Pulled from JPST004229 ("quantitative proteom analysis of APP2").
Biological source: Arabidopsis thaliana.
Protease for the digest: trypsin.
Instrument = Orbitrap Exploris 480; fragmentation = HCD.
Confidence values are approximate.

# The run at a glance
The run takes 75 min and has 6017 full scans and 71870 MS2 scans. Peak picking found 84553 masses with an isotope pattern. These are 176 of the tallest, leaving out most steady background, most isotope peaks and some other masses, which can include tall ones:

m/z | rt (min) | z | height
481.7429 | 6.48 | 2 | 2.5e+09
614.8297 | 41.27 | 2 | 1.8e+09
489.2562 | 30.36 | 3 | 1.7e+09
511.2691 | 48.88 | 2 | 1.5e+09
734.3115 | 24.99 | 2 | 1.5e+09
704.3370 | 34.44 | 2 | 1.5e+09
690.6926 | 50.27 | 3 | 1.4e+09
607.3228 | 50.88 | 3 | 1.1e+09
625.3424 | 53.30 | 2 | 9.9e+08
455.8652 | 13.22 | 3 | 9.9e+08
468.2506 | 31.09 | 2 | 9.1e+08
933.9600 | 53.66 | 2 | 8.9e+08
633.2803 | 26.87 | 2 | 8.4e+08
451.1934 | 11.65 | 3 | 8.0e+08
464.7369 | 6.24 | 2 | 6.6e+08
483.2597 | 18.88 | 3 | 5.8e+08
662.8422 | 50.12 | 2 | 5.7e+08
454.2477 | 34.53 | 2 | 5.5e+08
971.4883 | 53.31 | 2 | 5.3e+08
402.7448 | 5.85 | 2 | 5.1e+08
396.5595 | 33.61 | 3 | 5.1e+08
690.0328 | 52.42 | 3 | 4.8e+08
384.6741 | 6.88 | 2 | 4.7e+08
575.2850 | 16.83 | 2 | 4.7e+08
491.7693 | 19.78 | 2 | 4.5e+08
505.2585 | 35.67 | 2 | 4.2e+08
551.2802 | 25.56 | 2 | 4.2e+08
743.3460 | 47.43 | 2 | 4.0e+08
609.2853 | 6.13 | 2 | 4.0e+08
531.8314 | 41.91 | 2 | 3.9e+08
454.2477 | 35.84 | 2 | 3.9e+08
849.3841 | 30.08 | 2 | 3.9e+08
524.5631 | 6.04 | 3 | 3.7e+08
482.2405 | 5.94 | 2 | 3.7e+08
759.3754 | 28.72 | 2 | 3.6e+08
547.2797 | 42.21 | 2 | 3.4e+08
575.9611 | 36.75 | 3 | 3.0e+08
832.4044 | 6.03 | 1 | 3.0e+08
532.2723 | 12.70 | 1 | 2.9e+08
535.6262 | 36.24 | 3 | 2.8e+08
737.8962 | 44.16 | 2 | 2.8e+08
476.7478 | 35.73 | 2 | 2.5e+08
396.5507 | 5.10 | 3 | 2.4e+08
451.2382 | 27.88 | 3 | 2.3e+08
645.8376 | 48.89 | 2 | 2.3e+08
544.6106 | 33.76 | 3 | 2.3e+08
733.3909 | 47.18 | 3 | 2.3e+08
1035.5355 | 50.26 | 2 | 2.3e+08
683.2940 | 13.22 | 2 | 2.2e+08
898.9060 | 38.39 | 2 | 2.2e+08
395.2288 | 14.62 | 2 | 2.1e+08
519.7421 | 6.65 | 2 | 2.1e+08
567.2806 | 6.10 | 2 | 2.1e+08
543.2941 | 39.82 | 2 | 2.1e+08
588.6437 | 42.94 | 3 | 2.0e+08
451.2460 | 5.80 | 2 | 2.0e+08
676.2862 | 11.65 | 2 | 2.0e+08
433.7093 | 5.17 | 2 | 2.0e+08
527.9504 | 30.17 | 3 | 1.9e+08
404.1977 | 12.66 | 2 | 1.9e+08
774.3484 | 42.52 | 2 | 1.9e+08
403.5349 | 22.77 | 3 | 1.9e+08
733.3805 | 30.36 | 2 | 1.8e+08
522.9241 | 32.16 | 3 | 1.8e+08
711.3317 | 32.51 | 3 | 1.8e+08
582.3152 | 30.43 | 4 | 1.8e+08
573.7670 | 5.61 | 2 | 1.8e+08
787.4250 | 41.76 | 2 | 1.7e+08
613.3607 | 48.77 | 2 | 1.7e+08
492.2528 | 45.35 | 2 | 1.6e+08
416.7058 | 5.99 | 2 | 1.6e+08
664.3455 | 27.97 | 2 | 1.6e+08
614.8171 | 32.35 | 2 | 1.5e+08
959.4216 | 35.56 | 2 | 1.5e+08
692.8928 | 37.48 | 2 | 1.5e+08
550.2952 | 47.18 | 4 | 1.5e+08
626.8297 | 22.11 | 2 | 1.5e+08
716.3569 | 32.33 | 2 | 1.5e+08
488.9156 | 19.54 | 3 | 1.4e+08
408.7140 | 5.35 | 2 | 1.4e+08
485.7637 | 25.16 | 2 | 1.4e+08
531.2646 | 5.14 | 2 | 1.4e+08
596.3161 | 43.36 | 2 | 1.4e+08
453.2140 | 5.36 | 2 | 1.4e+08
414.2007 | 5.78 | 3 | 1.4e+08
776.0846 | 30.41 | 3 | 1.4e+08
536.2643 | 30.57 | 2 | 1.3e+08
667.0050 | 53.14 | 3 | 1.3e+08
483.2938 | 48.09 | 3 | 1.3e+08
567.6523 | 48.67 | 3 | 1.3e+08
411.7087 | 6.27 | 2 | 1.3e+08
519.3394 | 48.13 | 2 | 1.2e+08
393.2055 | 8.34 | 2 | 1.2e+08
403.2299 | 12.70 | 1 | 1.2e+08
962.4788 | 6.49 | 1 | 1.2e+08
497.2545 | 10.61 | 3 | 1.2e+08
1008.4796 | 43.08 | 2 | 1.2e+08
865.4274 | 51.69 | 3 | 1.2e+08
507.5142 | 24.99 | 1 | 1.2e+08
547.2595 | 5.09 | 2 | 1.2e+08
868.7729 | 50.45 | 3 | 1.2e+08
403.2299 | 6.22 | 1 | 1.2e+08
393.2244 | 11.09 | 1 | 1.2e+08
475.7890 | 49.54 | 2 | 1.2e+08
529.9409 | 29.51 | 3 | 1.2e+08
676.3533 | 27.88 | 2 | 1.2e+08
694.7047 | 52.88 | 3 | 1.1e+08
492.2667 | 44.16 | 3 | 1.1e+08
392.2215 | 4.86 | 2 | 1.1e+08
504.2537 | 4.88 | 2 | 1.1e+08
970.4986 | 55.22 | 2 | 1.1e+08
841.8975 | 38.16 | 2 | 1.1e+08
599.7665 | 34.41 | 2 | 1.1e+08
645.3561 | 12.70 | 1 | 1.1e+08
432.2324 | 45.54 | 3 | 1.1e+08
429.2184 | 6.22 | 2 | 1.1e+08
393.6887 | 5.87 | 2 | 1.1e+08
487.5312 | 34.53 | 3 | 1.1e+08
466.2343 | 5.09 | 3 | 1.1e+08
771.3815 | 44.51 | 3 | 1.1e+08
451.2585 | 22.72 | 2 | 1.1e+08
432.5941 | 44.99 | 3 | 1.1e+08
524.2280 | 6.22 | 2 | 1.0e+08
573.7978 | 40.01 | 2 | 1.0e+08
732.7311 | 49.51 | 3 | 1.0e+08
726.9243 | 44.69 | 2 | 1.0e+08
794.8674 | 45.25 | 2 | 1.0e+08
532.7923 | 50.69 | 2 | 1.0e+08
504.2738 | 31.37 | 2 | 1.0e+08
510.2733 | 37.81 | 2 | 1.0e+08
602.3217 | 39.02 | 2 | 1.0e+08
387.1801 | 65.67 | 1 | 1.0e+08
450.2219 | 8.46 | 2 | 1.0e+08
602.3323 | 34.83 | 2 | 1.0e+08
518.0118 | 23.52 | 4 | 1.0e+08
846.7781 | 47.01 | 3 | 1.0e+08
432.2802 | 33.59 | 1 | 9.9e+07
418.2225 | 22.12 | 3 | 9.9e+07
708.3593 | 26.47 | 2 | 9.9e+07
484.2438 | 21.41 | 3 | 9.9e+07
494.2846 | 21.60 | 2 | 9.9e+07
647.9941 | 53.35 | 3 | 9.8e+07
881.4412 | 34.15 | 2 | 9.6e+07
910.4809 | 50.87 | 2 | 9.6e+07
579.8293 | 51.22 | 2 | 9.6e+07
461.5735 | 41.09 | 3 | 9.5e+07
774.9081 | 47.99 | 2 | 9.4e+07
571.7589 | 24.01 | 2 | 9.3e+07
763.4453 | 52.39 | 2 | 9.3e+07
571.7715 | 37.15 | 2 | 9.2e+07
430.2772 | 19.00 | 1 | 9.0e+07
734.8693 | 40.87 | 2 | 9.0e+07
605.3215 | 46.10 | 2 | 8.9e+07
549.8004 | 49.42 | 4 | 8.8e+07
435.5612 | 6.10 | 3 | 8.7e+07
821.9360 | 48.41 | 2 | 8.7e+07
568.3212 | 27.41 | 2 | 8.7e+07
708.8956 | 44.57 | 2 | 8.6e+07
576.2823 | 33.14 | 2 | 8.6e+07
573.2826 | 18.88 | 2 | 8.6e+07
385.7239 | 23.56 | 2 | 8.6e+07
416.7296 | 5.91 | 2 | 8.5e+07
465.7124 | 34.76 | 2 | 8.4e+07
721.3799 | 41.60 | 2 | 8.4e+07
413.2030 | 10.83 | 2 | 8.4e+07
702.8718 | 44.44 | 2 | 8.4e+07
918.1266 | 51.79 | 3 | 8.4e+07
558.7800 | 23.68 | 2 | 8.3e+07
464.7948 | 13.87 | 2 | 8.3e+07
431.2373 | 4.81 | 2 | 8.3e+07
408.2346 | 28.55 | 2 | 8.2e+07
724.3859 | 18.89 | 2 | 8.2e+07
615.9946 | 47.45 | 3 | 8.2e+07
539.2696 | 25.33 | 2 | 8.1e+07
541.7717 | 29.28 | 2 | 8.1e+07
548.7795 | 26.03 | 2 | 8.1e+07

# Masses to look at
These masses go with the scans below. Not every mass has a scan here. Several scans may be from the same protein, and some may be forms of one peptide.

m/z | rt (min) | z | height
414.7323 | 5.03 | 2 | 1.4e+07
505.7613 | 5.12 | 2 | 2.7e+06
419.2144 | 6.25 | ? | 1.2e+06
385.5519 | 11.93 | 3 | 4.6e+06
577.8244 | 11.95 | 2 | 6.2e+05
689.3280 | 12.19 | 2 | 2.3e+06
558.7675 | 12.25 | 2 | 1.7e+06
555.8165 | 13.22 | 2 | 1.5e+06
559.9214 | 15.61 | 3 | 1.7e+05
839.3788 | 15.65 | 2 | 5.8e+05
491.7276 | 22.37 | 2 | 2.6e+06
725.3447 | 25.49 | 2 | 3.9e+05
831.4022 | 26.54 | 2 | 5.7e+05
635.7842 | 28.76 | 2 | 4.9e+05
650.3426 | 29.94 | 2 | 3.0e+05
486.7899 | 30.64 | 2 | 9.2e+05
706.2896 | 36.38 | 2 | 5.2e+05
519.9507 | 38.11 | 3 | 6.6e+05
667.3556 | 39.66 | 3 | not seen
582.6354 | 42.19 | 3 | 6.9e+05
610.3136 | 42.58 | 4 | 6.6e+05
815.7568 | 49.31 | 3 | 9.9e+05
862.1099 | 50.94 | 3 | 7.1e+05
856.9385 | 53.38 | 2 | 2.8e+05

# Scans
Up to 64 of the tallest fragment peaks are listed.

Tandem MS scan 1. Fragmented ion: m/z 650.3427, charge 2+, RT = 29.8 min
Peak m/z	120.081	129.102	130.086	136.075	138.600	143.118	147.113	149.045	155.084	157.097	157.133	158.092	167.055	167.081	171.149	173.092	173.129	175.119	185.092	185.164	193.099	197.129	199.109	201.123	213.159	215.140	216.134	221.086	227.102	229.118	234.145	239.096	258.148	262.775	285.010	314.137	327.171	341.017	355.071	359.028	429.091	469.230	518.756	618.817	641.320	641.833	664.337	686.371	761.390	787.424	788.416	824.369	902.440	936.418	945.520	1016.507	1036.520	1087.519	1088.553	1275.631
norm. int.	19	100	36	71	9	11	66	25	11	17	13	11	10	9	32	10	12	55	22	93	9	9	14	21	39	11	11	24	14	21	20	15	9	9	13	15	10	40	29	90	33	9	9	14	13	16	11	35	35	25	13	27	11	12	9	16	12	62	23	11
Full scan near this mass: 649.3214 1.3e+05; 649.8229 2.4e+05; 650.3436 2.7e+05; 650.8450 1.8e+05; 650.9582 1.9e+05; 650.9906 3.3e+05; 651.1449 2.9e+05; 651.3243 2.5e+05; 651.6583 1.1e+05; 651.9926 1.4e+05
Peak annotations:
147.113 → y1
686.371 → y6
787.424 → y7
902.440 → y8
1016.507 → y9
1087.519 → y10
213.159 → b2
129.102 → y1-18
130.086 → y1-17
201.123 → y2-17
185.164 → a2
641.833 → prec-17^2
314.137 → DTP internal
469.230 → PEEL internal
ID: VIANDTPEELAK
Chance of being right: 99%
Also possible: nothing close
Protein: Phosphoribosylglycinamide formyltransferase, chloroplastic (PUR3, P52422)

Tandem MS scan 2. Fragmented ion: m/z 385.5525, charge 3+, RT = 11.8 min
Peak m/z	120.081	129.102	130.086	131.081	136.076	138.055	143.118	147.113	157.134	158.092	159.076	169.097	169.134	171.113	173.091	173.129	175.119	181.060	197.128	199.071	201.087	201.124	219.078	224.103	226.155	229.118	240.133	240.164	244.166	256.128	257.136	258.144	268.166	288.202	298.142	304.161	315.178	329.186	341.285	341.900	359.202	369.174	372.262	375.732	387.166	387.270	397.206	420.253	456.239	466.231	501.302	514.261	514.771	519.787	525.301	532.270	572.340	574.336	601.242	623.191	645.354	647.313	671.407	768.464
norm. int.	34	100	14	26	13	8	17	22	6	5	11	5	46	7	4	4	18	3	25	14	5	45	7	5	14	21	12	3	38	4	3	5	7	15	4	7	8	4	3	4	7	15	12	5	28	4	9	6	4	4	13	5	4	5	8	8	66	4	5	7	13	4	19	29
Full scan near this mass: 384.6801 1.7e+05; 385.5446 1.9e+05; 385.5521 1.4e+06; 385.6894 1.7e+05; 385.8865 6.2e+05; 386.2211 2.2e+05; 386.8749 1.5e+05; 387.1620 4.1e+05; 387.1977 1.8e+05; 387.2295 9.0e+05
Peak annotations:
147.113 → y1
244.166 → y2
372.262 → y3
501.302 → y4
572.340 → y5
671.407 → y6
768.464 → y7
420.253 → y8^2
229.118 → b2
456.239 → b9^2
129.102 → y1-18
130.086 → y1-17
226.155 → y2-18
375.732 → y7-18^2
298.142 → b3-18
369.174 → b4-18
466.231 → b5-18
201.124 → a2
256.128 → SAP internal
268.166 → APV internal
397.206 → PVAE internal
525.301 → PVAEK internal
ID: VESAPVAEKPK
Chance of being right: 99%
Also possible: nothing close
Protein: Dihydrolipoyllysine-residue succinyltransferase component of 2-oxoglutarate dehydrogenase complex 2, mitochondrial (At4g26910, Q8H107)

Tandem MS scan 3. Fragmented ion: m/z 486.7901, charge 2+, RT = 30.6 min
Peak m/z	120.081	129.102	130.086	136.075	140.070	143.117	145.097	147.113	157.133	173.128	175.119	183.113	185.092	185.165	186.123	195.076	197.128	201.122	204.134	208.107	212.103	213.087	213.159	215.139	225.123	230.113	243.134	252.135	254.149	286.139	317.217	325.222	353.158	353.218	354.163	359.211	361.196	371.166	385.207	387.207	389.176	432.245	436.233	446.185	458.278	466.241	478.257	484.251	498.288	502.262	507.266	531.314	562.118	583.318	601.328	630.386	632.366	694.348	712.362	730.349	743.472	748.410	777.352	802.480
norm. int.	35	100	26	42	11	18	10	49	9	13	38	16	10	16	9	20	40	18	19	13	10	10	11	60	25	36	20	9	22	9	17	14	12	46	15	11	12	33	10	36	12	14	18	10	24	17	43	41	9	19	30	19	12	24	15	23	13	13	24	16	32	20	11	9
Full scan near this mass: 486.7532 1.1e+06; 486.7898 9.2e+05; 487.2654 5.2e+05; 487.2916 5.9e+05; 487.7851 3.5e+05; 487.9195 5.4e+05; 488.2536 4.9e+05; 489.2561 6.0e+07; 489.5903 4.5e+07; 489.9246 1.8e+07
Peak annotations:
147.113 → y1
317.217 → y3
432.245 → y4
531.314 → y5
630.386 → y6
743.472 → y7
230.113 → b2
129.102 → y1-18
130.086 → y1-17
212.103 → b2-18
213.087 → b2-17
ID: TQLVVDAVK
Chance of being right: 99%
Also possible: nothing close
Protein: Uncharacterized oxidoreductase At4g09670 (At4g09670, Q9SZ83)

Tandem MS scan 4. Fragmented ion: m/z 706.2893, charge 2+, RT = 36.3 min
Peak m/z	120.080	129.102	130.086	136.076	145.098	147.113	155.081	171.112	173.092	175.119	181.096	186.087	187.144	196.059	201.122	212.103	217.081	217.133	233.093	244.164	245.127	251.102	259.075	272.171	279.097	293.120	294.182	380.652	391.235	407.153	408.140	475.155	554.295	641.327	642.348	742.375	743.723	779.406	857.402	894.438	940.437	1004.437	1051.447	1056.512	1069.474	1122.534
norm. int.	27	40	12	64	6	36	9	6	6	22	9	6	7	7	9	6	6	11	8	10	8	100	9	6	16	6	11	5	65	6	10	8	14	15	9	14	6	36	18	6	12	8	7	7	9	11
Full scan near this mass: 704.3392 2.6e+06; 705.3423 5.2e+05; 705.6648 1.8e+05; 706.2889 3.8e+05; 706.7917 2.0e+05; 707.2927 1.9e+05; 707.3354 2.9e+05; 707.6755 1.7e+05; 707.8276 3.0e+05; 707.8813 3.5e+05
Peak annotations:
147.113 → y1
294.182 → y2
391.235 → y3
554.295 → y4
641.327 → y5
742.375 → y6
857.402 → y7
1004.437 → y8
279.097 → b2
408.140 → b3
129.102 → y1-18
130.086 → y1-17
940.437 → y8-64
251.102 → a2
217.081 → DT internal
217.133 → PF-28 internal
245.127 → PF internal
120.080 → immonium F
136.076 → immonium Y
ID: DYEM(+15.99)DTSYPFK
Chance of being right: 99%
Also possible: nothing close
Protein: Protein REDUCED CHLOROPLAST COVERAGE 2 (REC2, F4JKH6)

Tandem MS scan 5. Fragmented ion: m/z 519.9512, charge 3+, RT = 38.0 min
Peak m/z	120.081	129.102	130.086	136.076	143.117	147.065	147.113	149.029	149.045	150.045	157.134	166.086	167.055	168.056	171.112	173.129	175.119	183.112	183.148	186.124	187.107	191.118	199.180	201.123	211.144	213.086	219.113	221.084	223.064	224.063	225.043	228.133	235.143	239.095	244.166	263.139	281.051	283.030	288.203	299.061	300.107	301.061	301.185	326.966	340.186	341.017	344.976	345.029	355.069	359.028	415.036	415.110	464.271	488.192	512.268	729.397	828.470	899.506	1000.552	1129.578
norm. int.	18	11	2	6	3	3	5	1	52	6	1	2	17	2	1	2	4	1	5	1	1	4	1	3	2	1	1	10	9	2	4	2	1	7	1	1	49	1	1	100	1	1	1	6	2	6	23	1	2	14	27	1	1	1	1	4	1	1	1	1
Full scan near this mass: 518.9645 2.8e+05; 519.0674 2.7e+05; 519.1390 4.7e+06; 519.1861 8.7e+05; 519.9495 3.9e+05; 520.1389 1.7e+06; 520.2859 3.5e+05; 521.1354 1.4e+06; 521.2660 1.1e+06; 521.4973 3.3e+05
Peak annotations:
147.113 → y1
301.185 → y3
729.397 → y7
828.470 → y8
899.506 → y9
1000.552 → y10
1129.578 → y11
219.113 → b2
129.102 → y1-18
130.086 → y1-17
186.124 → y2-18
187.107 → y2-17
191.118 → a2
120.081 → immonium F
ID: AFPIETAVSNARPGK
Chance of being right: 90%
Also possible: nothing close
Protein: Protein REDUCED CHLOROPLAST COVERAGE 2 (REC2, F4JKH6)

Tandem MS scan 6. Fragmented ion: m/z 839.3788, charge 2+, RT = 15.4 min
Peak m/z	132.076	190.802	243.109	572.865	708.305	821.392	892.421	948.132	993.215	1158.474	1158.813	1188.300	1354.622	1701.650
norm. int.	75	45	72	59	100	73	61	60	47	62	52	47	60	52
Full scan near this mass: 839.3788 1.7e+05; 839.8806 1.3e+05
Peak annotations:
708.305 → y6
821.392 → y7
892.421 → y8
243.109 → b2
ID: NQQDAQTAINEM(+15.99)NGK
Chance of being right: 90%
Also possible: nothing close
Protein: Oligouridylate-binding protein 1A (UBP1A, Q9SYG4) (or a close relative)

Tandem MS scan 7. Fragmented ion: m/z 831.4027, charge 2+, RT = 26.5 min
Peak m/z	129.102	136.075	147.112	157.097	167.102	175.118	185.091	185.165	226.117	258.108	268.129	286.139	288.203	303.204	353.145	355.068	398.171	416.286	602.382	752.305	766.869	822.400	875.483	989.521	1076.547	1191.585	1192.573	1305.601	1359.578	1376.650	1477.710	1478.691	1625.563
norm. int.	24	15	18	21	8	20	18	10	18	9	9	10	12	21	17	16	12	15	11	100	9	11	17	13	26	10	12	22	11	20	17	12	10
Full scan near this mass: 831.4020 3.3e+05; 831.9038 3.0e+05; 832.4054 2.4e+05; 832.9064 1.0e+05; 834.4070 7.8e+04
Peak annotations:
147.112 → y1
303.204 → y3
416.286 → y4
602.382 → y6
875.483 → y9
989.521 → y10
1076.547 → y11
1191.585 → y12
1376.650 → y14
1477.710 → y15
185.091 → b2
286.139 → b3
1359.578 → b14
129.102 → y1-18
268.129 → b3-18
157.097 → a2
822.400 → prec-18^2
ID: SPTANDSNGSESVIGVK
Chance of being right: 99%
Also possible: nothing close
Protein: Protein REDUCED CHLOROPLAST COVERAGE 2 (REC2, F4JKH6)

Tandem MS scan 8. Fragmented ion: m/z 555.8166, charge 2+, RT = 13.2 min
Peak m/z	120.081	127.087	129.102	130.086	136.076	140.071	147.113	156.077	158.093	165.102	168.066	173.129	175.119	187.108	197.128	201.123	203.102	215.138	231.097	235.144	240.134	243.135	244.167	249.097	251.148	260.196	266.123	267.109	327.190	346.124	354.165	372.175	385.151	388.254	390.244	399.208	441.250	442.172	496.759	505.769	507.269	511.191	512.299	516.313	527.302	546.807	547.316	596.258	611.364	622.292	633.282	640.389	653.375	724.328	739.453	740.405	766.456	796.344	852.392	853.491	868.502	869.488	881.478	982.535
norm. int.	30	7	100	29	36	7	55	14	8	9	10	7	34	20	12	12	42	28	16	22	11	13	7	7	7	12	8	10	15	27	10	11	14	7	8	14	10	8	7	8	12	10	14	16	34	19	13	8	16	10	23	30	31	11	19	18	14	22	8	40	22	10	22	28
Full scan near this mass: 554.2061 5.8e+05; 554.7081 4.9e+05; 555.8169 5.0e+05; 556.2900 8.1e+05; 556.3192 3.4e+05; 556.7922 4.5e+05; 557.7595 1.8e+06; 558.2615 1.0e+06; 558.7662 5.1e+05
Peak annotations:
175.119 → y1
399.208 → y3
512.299 → y4
740.405 → y6
853.491 → y7
982.535 → y8
158.093 → y1-17
240.134 → b2-18
546.807 → prec-18^2
ID: KELLDLSHR
Chance of being right: 99%
Also possible: nothing close
Protein: Protein GID8 homolog (GID8, Q84WK5)

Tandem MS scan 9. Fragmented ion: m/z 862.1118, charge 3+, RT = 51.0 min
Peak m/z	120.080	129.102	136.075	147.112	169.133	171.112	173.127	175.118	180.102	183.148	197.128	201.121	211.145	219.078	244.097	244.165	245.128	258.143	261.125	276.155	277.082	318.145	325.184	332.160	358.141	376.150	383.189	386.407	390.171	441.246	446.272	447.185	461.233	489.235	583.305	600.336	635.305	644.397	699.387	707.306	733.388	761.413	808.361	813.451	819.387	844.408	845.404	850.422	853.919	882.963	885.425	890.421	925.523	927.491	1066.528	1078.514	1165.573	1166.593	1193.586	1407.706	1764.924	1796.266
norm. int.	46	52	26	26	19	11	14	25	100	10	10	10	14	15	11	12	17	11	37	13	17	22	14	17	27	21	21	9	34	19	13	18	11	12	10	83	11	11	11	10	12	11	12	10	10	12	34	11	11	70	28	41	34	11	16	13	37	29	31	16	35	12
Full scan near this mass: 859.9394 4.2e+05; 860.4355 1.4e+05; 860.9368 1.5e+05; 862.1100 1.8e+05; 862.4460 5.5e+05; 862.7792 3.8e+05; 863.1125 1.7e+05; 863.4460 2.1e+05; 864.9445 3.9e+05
Peak annotations:
147.112 → y1
276.155 → y2
600.336 → y5
813.451 → y7
927.491 → y8
1193.586 → y10
1407.706 → y12
1764.924 → y15
882.963 → y15^2
261.125 → b2
390.171 → b3
489.235 → b4
707.306 → b6
129.102 → y1-18
258.143 → y2-18
583.305 → y5-17
197.128 → b2-64
318.145 → VM(+15.99)A internal
325.184 → PIN internal
332.160 → M(+15.99)AI internal
358.141 → M(+15.99)EV-18 internal
376.150 → M(+15.99)EV internal
120.080 → immonium F
ID: IM(+15.99)EVM(+15.99)AIPFLTIHENNVPINEK
Chance of being right: 99%
Also possible: nothing close
Protein: Phenylalanine--tRNA ligase beta subunit, cytoplasmic (At1g72550, Q9SGE9)

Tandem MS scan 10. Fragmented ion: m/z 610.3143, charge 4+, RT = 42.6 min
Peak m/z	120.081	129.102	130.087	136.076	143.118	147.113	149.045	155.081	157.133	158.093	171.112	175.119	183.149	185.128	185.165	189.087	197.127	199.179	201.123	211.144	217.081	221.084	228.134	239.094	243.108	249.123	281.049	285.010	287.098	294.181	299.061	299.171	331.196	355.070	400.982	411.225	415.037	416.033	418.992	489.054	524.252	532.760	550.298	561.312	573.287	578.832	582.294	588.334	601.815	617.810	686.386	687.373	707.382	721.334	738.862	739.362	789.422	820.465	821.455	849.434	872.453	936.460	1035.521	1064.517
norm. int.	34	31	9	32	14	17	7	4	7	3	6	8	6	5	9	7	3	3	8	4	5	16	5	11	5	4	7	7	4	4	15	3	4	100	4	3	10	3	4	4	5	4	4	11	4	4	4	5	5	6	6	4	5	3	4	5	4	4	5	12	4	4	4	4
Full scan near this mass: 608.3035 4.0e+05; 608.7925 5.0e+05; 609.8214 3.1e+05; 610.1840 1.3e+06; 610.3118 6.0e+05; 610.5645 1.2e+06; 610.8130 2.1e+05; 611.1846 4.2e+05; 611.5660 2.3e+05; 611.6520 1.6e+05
Peak annotations:
147.113 → y1
561.312 → y5
789.422 → y7
936.460 → y8
1064.517 → y9
532.760 → y9^2
582.294 → y10^2
617.810 → y11^2
738.862 → y13^2
217.081 → b2
573.287 → b5
849.434 → b7
129.102 → y1-18
130.087 → y1-17
872.453 → y8-64
524.252 → y9-17^2
550.298 → y10-64^2
189.087 → a2
299.171 → QAV internal
136.076 → immonium Y
739.362 → y13^2 M+1
ID: SELKDLYINQAVQM(+15.99)DISGNRK
Chance of being right: 99%
Also possible: nothing close
Protein: Small ribosomal subunit protein eS7y (RPS7B, Q9M885)

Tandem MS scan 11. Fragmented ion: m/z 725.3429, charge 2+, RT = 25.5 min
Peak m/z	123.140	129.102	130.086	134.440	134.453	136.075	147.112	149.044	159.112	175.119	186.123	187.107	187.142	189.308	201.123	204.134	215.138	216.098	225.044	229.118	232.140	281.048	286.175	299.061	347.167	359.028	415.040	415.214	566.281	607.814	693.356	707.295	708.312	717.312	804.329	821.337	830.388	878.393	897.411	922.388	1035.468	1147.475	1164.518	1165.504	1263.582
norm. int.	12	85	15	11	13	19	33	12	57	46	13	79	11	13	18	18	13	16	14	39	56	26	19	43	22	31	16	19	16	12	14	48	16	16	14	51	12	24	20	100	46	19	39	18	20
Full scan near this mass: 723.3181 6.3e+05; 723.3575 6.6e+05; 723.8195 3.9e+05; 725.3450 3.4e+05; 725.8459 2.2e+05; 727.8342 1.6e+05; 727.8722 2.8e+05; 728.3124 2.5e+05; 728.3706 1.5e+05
Peak annotations:
175.119 → y1
232.140 → y2
347.167 → y3
707.295 → y7
821.337 → y8
922.388 → y9
1035.468 → y10
1164.518 → y11
1263.582 → y12
187.107 → b2
286.175 → b3
415.214 → b4
1147.475 → y11-17
159.112 → a2
187.142 → LT-28 internal
201.123 → VE-28 internal
215.138 → LT internal
216.098 → TN internal
229.118 → VE internal
ID: SVVELTNGSSEDGR
Chance of being right: 99%
Also possible: nothing close
Protein: Oligouridylate-binding protein 1A (UBP1A, Q9SYG4)

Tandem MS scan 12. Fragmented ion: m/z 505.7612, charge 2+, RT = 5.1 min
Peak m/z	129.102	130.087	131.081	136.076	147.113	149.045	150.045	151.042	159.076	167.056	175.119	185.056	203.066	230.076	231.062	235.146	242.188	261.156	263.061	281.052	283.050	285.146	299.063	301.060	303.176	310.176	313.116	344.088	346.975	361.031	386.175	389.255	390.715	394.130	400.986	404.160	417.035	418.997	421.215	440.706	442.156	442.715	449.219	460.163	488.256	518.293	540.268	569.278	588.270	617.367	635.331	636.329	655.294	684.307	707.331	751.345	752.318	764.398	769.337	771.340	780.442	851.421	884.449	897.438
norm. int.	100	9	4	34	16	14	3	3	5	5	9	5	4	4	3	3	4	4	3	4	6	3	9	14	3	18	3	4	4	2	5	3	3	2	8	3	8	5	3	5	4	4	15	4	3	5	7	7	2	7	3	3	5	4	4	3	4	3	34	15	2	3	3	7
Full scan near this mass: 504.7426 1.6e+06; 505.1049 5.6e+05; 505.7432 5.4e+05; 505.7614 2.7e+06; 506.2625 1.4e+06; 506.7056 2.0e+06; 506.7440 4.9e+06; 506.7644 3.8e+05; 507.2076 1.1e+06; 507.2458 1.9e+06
Peak annotations:
147.113 → y1
310.176 → y2
540.268 → y4
655.294 → y5
769.337 → y6
897.438 → y7
449.219 → y7^2
242.188 → b2
129.102 → y1-18
130.087 → y1-17
752.318 → y6-17
440.706 → y7-17^2
136.076 → immonium Y
ID: LKNDTEYK
Chance of being right: 99%
Also possible: nothing close
Protein: Small ribosomal subunit protein eS7y (RPS7B, Q9M885)

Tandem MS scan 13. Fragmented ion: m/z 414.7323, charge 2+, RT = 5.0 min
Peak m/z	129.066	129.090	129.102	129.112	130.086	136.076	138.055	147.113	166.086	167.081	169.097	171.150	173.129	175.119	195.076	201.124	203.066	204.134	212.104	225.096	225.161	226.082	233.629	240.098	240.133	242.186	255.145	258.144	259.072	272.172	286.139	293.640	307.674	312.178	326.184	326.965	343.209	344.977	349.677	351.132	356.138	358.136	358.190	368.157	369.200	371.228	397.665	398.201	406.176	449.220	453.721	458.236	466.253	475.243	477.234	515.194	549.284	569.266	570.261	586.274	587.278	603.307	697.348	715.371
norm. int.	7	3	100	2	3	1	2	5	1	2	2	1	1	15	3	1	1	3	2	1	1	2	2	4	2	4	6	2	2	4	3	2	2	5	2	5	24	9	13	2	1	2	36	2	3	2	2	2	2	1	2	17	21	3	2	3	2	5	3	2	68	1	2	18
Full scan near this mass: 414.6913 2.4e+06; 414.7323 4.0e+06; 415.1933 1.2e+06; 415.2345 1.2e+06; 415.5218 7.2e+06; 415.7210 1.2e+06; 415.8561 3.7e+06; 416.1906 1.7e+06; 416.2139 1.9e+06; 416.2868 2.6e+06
Peak annotations:
175.119 → y1
272.172 → y2
343.209 → y3
458.236 → y4
587.278 → y5
715.371 → y6
358.190 → y6^2
242.186 → b2
371.228 → b3
255.145 → y2-17
326.184 → y3-17
569.266 → y5-18
349.677 → y6-17^2
225.161 → b2-17
169.097 → AP internal
240.133 → KE-18 internal
258.144 → KE internal
ID: IKEDAPR
Chance of being right: 99%
Also possible: nothing close
Protein: ATP-dependent Clp protease proteolytic subunit-related protein 2, chloroplastic (CLPR2, Q9XJ36)

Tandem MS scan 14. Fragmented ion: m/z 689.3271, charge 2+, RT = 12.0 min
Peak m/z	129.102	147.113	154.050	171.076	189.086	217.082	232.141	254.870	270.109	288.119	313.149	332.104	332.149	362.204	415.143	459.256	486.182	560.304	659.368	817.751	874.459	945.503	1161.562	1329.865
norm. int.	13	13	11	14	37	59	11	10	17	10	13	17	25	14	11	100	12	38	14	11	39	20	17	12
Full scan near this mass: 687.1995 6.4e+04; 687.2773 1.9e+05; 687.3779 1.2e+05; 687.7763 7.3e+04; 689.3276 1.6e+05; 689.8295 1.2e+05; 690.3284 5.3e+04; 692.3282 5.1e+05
Peak annotations:
147.113 → y1
362.204 → y3
459.256 → y4
560.304 → y5
659.368 → y6
874.459 → y8
945.503 → y9
1161.562 → y11
217.082 → b2
332.104 → b3
129.102 → y1-18
415.143 → b4-18
486.182 → b5-18
189.086 → a2
270.109 → DTA-18 internal
288.119 → DTA internal
313.149 → PSQ internal
ID: SEDTASQVTPSQK
Chance of being right: 99%
Also possible: nothing close
Protein: Dihydrolipoyllysine-residue succinyltransferase component of 2-oxoglutarate dehydrogenase complex 2, mitochondrial (At4g26910, Q8H107)

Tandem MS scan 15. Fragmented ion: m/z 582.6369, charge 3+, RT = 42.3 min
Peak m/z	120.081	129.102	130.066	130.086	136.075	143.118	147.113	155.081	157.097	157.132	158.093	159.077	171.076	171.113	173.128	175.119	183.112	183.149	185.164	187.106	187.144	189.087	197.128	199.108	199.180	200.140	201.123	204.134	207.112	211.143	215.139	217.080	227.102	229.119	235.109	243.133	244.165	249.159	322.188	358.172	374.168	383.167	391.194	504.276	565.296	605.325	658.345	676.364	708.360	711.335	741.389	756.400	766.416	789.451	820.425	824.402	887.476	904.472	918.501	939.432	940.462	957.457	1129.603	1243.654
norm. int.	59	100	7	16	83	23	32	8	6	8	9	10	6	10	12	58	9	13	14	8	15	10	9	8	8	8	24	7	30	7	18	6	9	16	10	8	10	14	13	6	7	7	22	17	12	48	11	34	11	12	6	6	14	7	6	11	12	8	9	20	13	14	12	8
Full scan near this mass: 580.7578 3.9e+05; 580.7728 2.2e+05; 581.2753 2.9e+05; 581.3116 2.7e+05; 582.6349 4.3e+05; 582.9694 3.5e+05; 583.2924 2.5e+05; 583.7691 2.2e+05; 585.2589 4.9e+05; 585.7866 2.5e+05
Peak annotations:
175.119 → y1
391.194 → y3
504.276 → y4
605.325 → y5
676.364 → y6
789.451 → y7
904.472 → y8
1243.654 → y11
217.080 → b2
957.457 → b9
158.093 → y1-17
374.168 → y3-17
658.345 → y6-18
565.296 → y10-17^2
756.400 → y14-18^2
711.335 → b7-18
939.432 → b9-18
189.087 → a2
ID: ESGTKPEIDLATITDR
Chance of being right: 99%
Also possible: nothing close
Protein: Protein GID8 homolog (GID8, Q84WK5)

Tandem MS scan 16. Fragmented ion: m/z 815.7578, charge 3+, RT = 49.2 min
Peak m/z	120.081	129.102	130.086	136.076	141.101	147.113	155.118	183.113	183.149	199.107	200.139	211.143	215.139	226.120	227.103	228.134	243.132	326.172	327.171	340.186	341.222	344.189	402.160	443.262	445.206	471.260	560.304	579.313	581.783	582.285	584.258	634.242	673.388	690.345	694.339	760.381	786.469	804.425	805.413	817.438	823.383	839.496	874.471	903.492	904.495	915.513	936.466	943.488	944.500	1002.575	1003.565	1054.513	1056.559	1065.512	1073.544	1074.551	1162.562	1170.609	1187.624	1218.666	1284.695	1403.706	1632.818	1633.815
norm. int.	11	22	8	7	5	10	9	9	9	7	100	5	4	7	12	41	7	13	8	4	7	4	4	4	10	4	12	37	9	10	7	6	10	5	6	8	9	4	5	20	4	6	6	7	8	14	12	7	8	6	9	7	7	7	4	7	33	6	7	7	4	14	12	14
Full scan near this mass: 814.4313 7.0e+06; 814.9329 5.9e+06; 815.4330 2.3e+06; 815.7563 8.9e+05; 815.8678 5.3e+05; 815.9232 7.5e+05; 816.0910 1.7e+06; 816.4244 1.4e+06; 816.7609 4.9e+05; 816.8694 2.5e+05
Peak annotations:
147.113 → y1
579.313 → y5
694.339 → y6
823.383 → y7
936.466 → y8
1065.512 → y9
1162.562 → y10
581.783 → y10^2
1632.818 → y14
228.134 → b2
341.222 → b3
1170.609 → b10
129.102 → y1-18
130.086 → y1-17
200.139 → a2
183.149 → IP-28 internal
199.107 → PE-28 internal
211.143 → IP internal
215.139 → IE-28 internal
227.103 → PE internal
243.132 → IE internal
340.186 → IPE internal
344.189 → TNK internal
471.260 → PPYI internal
584.258 → PELED internal
120.081 → immonium F
136.076 → immonium Y
582.285 → y10^2 M+1
1633.815 → y14 M+1
ID: NIIETNKPPYIPELEDPSFTK
Chance of being right: 99%
Also possible: nothing close
Protein: Protochlorophyllide-dependent translocon component 52, chloroplastic (PTC52, Q8W496)

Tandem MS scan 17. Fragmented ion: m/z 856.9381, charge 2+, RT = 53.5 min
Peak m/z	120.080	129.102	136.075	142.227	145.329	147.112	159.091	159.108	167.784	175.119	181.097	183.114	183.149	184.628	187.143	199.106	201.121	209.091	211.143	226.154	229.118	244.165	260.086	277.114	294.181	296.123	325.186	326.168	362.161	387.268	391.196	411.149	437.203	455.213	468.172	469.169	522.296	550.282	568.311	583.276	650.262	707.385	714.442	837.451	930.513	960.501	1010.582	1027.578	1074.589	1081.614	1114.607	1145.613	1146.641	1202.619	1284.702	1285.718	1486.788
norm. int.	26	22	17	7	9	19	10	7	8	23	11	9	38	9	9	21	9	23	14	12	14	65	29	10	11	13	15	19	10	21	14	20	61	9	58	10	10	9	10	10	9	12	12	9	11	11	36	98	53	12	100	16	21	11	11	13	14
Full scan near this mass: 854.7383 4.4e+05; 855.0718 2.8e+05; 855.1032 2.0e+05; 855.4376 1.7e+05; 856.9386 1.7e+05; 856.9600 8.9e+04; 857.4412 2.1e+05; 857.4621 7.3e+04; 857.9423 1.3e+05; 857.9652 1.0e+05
Peak annotations:
175.119 → y1
387.268 → y3
714.442 → y6
930.513 → y8
1027.578 → y9
1114.607 → y10
1284.702 → y12
1486.788 → y14
209.091 → b2-18
296.123 → b3-18
411.149 → b4-18
468.172 → b5-18
199.106 → a2
260.086 → SDG internal
ID: EPSDGLSPSELVDVLR
Chance of being right: 99%
Also possible: nothing close
Protein: Phosphoribosylglycinamide formyltransferase, chloroplastic (PUR3, P52422)

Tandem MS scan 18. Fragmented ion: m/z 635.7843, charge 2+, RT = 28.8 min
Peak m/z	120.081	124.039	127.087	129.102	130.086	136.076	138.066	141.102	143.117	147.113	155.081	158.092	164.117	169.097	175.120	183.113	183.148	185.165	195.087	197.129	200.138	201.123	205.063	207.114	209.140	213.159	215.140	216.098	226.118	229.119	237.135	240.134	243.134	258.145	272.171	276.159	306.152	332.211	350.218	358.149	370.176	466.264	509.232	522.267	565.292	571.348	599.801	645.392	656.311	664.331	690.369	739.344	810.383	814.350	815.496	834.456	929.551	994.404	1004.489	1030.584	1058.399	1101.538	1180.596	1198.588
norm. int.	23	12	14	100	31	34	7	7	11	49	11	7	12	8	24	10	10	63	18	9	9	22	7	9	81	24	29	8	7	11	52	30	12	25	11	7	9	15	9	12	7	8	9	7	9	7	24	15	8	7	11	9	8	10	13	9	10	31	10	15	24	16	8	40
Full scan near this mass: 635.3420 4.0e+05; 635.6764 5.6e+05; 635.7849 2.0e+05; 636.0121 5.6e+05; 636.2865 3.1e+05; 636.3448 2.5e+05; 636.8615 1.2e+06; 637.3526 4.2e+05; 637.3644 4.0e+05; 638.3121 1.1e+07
Peak annotations:
175.120 → y1
814.350 → y6
1058.399 → y8
213.159 → b2
158.092 → y1-17
994.404 → y8-64
185.165 → a2
120.081 → immonium F
ID: VIDEFDEM(+15.99)TR
Chance of being right: 60%
Also possible: something else 40%
Protein: Jasmonoyl--L-amino acid synthetase JAR1 (JAR1, Q9SKE2), if the peptide is right
Likely interfering peptide: HVLVEKPPAQDATELEK [z=3] - y1 147.113, b2 237.135, b3 350.218, y6 690.369, y9 1004.489, y10 1101.538, y11 1198.588

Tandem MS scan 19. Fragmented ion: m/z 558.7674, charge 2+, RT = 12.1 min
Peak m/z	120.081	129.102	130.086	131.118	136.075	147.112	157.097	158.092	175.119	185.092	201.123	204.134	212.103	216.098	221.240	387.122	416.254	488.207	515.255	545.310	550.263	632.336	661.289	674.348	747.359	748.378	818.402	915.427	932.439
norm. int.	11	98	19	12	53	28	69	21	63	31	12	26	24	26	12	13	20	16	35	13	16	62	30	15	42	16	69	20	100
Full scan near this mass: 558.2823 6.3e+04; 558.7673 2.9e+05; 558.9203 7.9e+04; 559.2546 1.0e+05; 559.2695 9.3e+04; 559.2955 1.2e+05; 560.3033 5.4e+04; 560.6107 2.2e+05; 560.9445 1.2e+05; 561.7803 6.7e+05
Peak annotations:
175.119 → y1
416.254 → y3
545.310 → y4
632.336 → y5
747.359 → y6
818.402 → y7
932.439 → y8
515.255 → y9^2
185.092 → b2
158.092 → y1-17
915.427 → y8-17
157.097 → a2
550.263 → prec-17^2
212.103 → PN internal
ID: SPNADSEQIR
Chance of being right: 99%
Also possible: nothing close
Protein: Protein REDUCED CHLOROPLAST COVERAGE 2 (REC2, F4JKH6)

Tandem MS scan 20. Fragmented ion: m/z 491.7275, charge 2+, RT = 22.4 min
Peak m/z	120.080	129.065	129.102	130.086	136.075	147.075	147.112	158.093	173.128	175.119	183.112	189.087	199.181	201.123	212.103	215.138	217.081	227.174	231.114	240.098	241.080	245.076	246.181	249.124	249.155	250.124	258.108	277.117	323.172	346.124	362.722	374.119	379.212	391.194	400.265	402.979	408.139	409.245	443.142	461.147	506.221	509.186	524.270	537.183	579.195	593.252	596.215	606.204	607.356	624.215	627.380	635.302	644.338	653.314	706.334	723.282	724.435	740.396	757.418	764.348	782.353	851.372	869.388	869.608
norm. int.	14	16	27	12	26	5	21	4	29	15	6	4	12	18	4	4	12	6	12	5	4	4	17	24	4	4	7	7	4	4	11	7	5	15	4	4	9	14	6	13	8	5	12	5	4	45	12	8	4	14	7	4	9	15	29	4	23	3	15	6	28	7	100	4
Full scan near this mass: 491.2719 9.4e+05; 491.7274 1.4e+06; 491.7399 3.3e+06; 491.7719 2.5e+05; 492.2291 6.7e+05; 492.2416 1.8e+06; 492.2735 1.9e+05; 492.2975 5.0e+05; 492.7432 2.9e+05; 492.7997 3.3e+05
Peak annotations:
175.119 → y1
391.194 → y3
506.221 → y4
593.252 → y5
706.334 → y6
277.117 → b2
158.093 → y1-17
249.124 → a2
120.080 → immonium F
ID: EFLSDSER
Chance of being right: 98%
Also possible: nothing close
Protein: Uncharacterized oxidoreductase At4g09670 (At4g09670, Q9SZ83)
Likely interfering peptide: ISEEDYVK [z=2] - y1 147.112, b2 201.123, y2 246.181, y3 409.245, y4 524.270, y5 653.314, y6 782.353, y7 869.388

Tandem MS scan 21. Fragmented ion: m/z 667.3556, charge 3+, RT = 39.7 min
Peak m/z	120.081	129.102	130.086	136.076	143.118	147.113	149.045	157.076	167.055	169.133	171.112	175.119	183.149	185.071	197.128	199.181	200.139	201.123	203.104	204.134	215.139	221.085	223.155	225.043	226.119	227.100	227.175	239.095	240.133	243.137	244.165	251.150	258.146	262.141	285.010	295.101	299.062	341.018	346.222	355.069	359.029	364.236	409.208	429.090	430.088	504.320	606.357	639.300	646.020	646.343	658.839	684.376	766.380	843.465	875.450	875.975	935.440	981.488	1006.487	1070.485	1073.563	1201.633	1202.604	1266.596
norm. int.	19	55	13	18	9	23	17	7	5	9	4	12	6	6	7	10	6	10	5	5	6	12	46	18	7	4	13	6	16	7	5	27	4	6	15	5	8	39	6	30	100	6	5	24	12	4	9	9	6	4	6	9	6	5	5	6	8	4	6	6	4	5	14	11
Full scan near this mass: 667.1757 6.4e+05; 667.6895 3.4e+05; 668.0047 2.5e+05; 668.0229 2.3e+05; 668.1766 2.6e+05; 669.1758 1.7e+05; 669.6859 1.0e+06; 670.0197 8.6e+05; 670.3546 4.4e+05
Peak annotations:
147.113 → y1
262.141 → y2
409.208 → y3
639.300 → y5
1070.485 → y9
1266.596 → y11
875.450 → y15^2
251.150 → b2
364.236 → b3
606.357 → b5
129.102 → y1-18
130.086 → y1-17
1006.487 → y9-64
1202.604 → y11-64
843.465 → y15-64^2
346.222 → b3-18
223.155 → a2
646.020 → prec-64^3
120.081 → immonium F
ID: HILLEKPVAM(+15.99)NVTEFDK
Chance of being right: 99%
Also possible: nothing close
Protein: Uncharacterized oxidoreductase At4g09670 (At4g09670, Q9SZ83)

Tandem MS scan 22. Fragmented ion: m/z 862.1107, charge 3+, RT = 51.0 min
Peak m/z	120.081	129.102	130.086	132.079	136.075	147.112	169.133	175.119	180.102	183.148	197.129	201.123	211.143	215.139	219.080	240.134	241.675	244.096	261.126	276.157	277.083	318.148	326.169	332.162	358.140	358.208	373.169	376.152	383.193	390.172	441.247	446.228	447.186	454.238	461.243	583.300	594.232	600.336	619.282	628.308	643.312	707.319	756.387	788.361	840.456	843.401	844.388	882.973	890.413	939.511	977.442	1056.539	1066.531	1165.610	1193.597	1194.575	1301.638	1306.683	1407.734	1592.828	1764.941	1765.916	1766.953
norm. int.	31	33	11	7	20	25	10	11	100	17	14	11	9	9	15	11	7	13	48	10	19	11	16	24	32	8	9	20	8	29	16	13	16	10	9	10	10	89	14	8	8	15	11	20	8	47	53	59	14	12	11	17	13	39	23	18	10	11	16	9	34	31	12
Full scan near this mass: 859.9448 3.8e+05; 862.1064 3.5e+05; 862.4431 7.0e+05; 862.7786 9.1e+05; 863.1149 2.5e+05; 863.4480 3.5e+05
Same precursor as scan 9 and at about the same time. Shared peaks include scan 9's b6, y1, y2, y5, y10, y12, y15 and y15^2.
Peak annotations:
147.112 → y1
276.157 → y2
600.336 → y5
1056.539 → y9
1193.597 → y10
1306.683 → y11
1407.734 → y12
1764.941 → y15
882.973 → y15^2
939.511 → y16^2
261.126 → b2
390.172 → b3
707.319 → b6
129.102 → y1-18
130.086 → y1-17
373.169 → y3-17
197.129 → b2-64
643.312 → b6-64
318.148 → VM(+15.99)A internal
358.140 → ENN internal
120.081 → immonium F
ID: IM(+15.99)EVM(+15.99)AIPFLTIHENNVPINEK
Chance of being right: 99%
Also possible: nothing close
Protein: Phenylalanine--tRNA ligase beta subunit, cytoplasmic (At1g72550, Q9SGE9)

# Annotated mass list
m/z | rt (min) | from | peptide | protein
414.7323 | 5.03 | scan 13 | IKEDAPR | CLPR2
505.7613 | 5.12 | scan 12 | LKNDTEYK | RPS7B
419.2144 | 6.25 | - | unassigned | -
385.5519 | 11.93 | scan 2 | VESAPVAEKPK | At4g26910
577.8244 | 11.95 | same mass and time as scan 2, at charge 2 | VESAPVAEKPK | At4g26910
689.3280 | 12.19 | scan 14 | SEDTASQVTPSQK | At4g26910
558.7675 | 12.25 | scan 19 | SPNADSEQIR | REC2
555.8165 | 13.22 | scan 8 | KELLDLSHR | GID8
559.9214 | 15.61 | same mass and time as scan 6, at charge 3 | NQQDAQTAINEM(+15.99)NGK | UBP1A (or a close relative)
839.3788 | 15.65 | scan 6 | NQQDAQTAINEM(+15.99)NGK | UBP1A (or a close relative)
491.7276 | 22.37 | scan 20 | EFLSDSER | At4g09670
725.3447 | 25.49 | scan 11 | SVVELTNGSSEDGR | UBP1A
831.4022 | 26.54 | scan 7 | SPTANDSNGSESVIGVK | REC2
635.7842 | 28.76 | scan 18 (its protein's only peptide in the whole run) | VIDEFDEM(+15.99)TR (uncertain) | JAR1, if the peptide is right (rests on one peptide)
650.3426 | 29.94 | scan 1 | VIANDTPEELAK | PUR3
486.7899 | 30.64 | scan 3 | TQLVVDAVK | At4g09670
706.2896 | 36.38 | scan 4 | DYEM(+15.99)DTSYPFK | REC2
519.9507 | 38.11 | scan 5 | AFPIETAVSNARPGK | REC2
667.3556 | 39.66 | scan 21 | HILLEKPVAM(+15.99)NVTEFDK | At4g09670
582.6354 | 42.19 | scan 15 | ESGTKPEIDLATITDR | GID8
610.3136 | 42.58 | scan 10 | SELKDLYINQAVQM(+15.99)DISGNRK | RPS7B
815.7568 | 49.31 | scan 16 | NIIETNKPPYIPELEDPSFTK | PTC52
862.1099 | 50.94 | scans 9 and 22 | IM(+15.99)EVM(+15.99)AIPFLTIHENNVPINEK | At1g72550
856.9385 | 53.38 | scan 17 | EPSDGLSPSELVDVLR | PUR3

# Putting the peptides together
- Scans 1 and 17: 2 peptides of Phosphoribosylglycinamide formyltransferase, chloroplastic (PUR3, P52422). These scans cover residues 139-154 and 239-250 of its 292 residues.
- Scans 2 and 14: 2 peptides of Dihydrolipoyllysine-residue succinyltransferase component of 2-oxoglutarate dehydrogenase complex 2, mitochondrial (At4g26910, Q8H107). These scans cover residues 169-181 and 202-212 of its 464 residues.
- Scans 3, 20 and 21: 3 peptides of Uncharacterized oxidoreductase At4g09670 (At4g09670, Q9SZ83). These scans cover residues 97-113, 142-149 and 339-347 of its 362 residues.
- Scans 4, 5, 7 and 19: 4 peptides of Protein REDUCED CHLOROPLAST COVERAGE 2 (REC2, F4JKH6). These scans cover residues 543-552, 861-871, 1469-1483 and 1501-1517 of its 1819 residues.
- Scans 6 and 11: 2 peptides of Oligouridylate-binding protein 1A (UBP1A, Q9SYG4). These scans cover residues 198-212 and 241-254 of its 426 residues. 1 of the peptides could also come from a close relative.
- Scans 8 and 15: 2 peptides of Protein GID8 homolog (GID8, Q84WK5). These scans cover residues 67-82 and 176-184 of its 243 residues.
- Scans 10 and 12: 2 peptides of Small ribosomal subunit protein eS7y (RPS7B, Q9M885). These scans cover residues 39-59 and 159-166 of its 191 residues.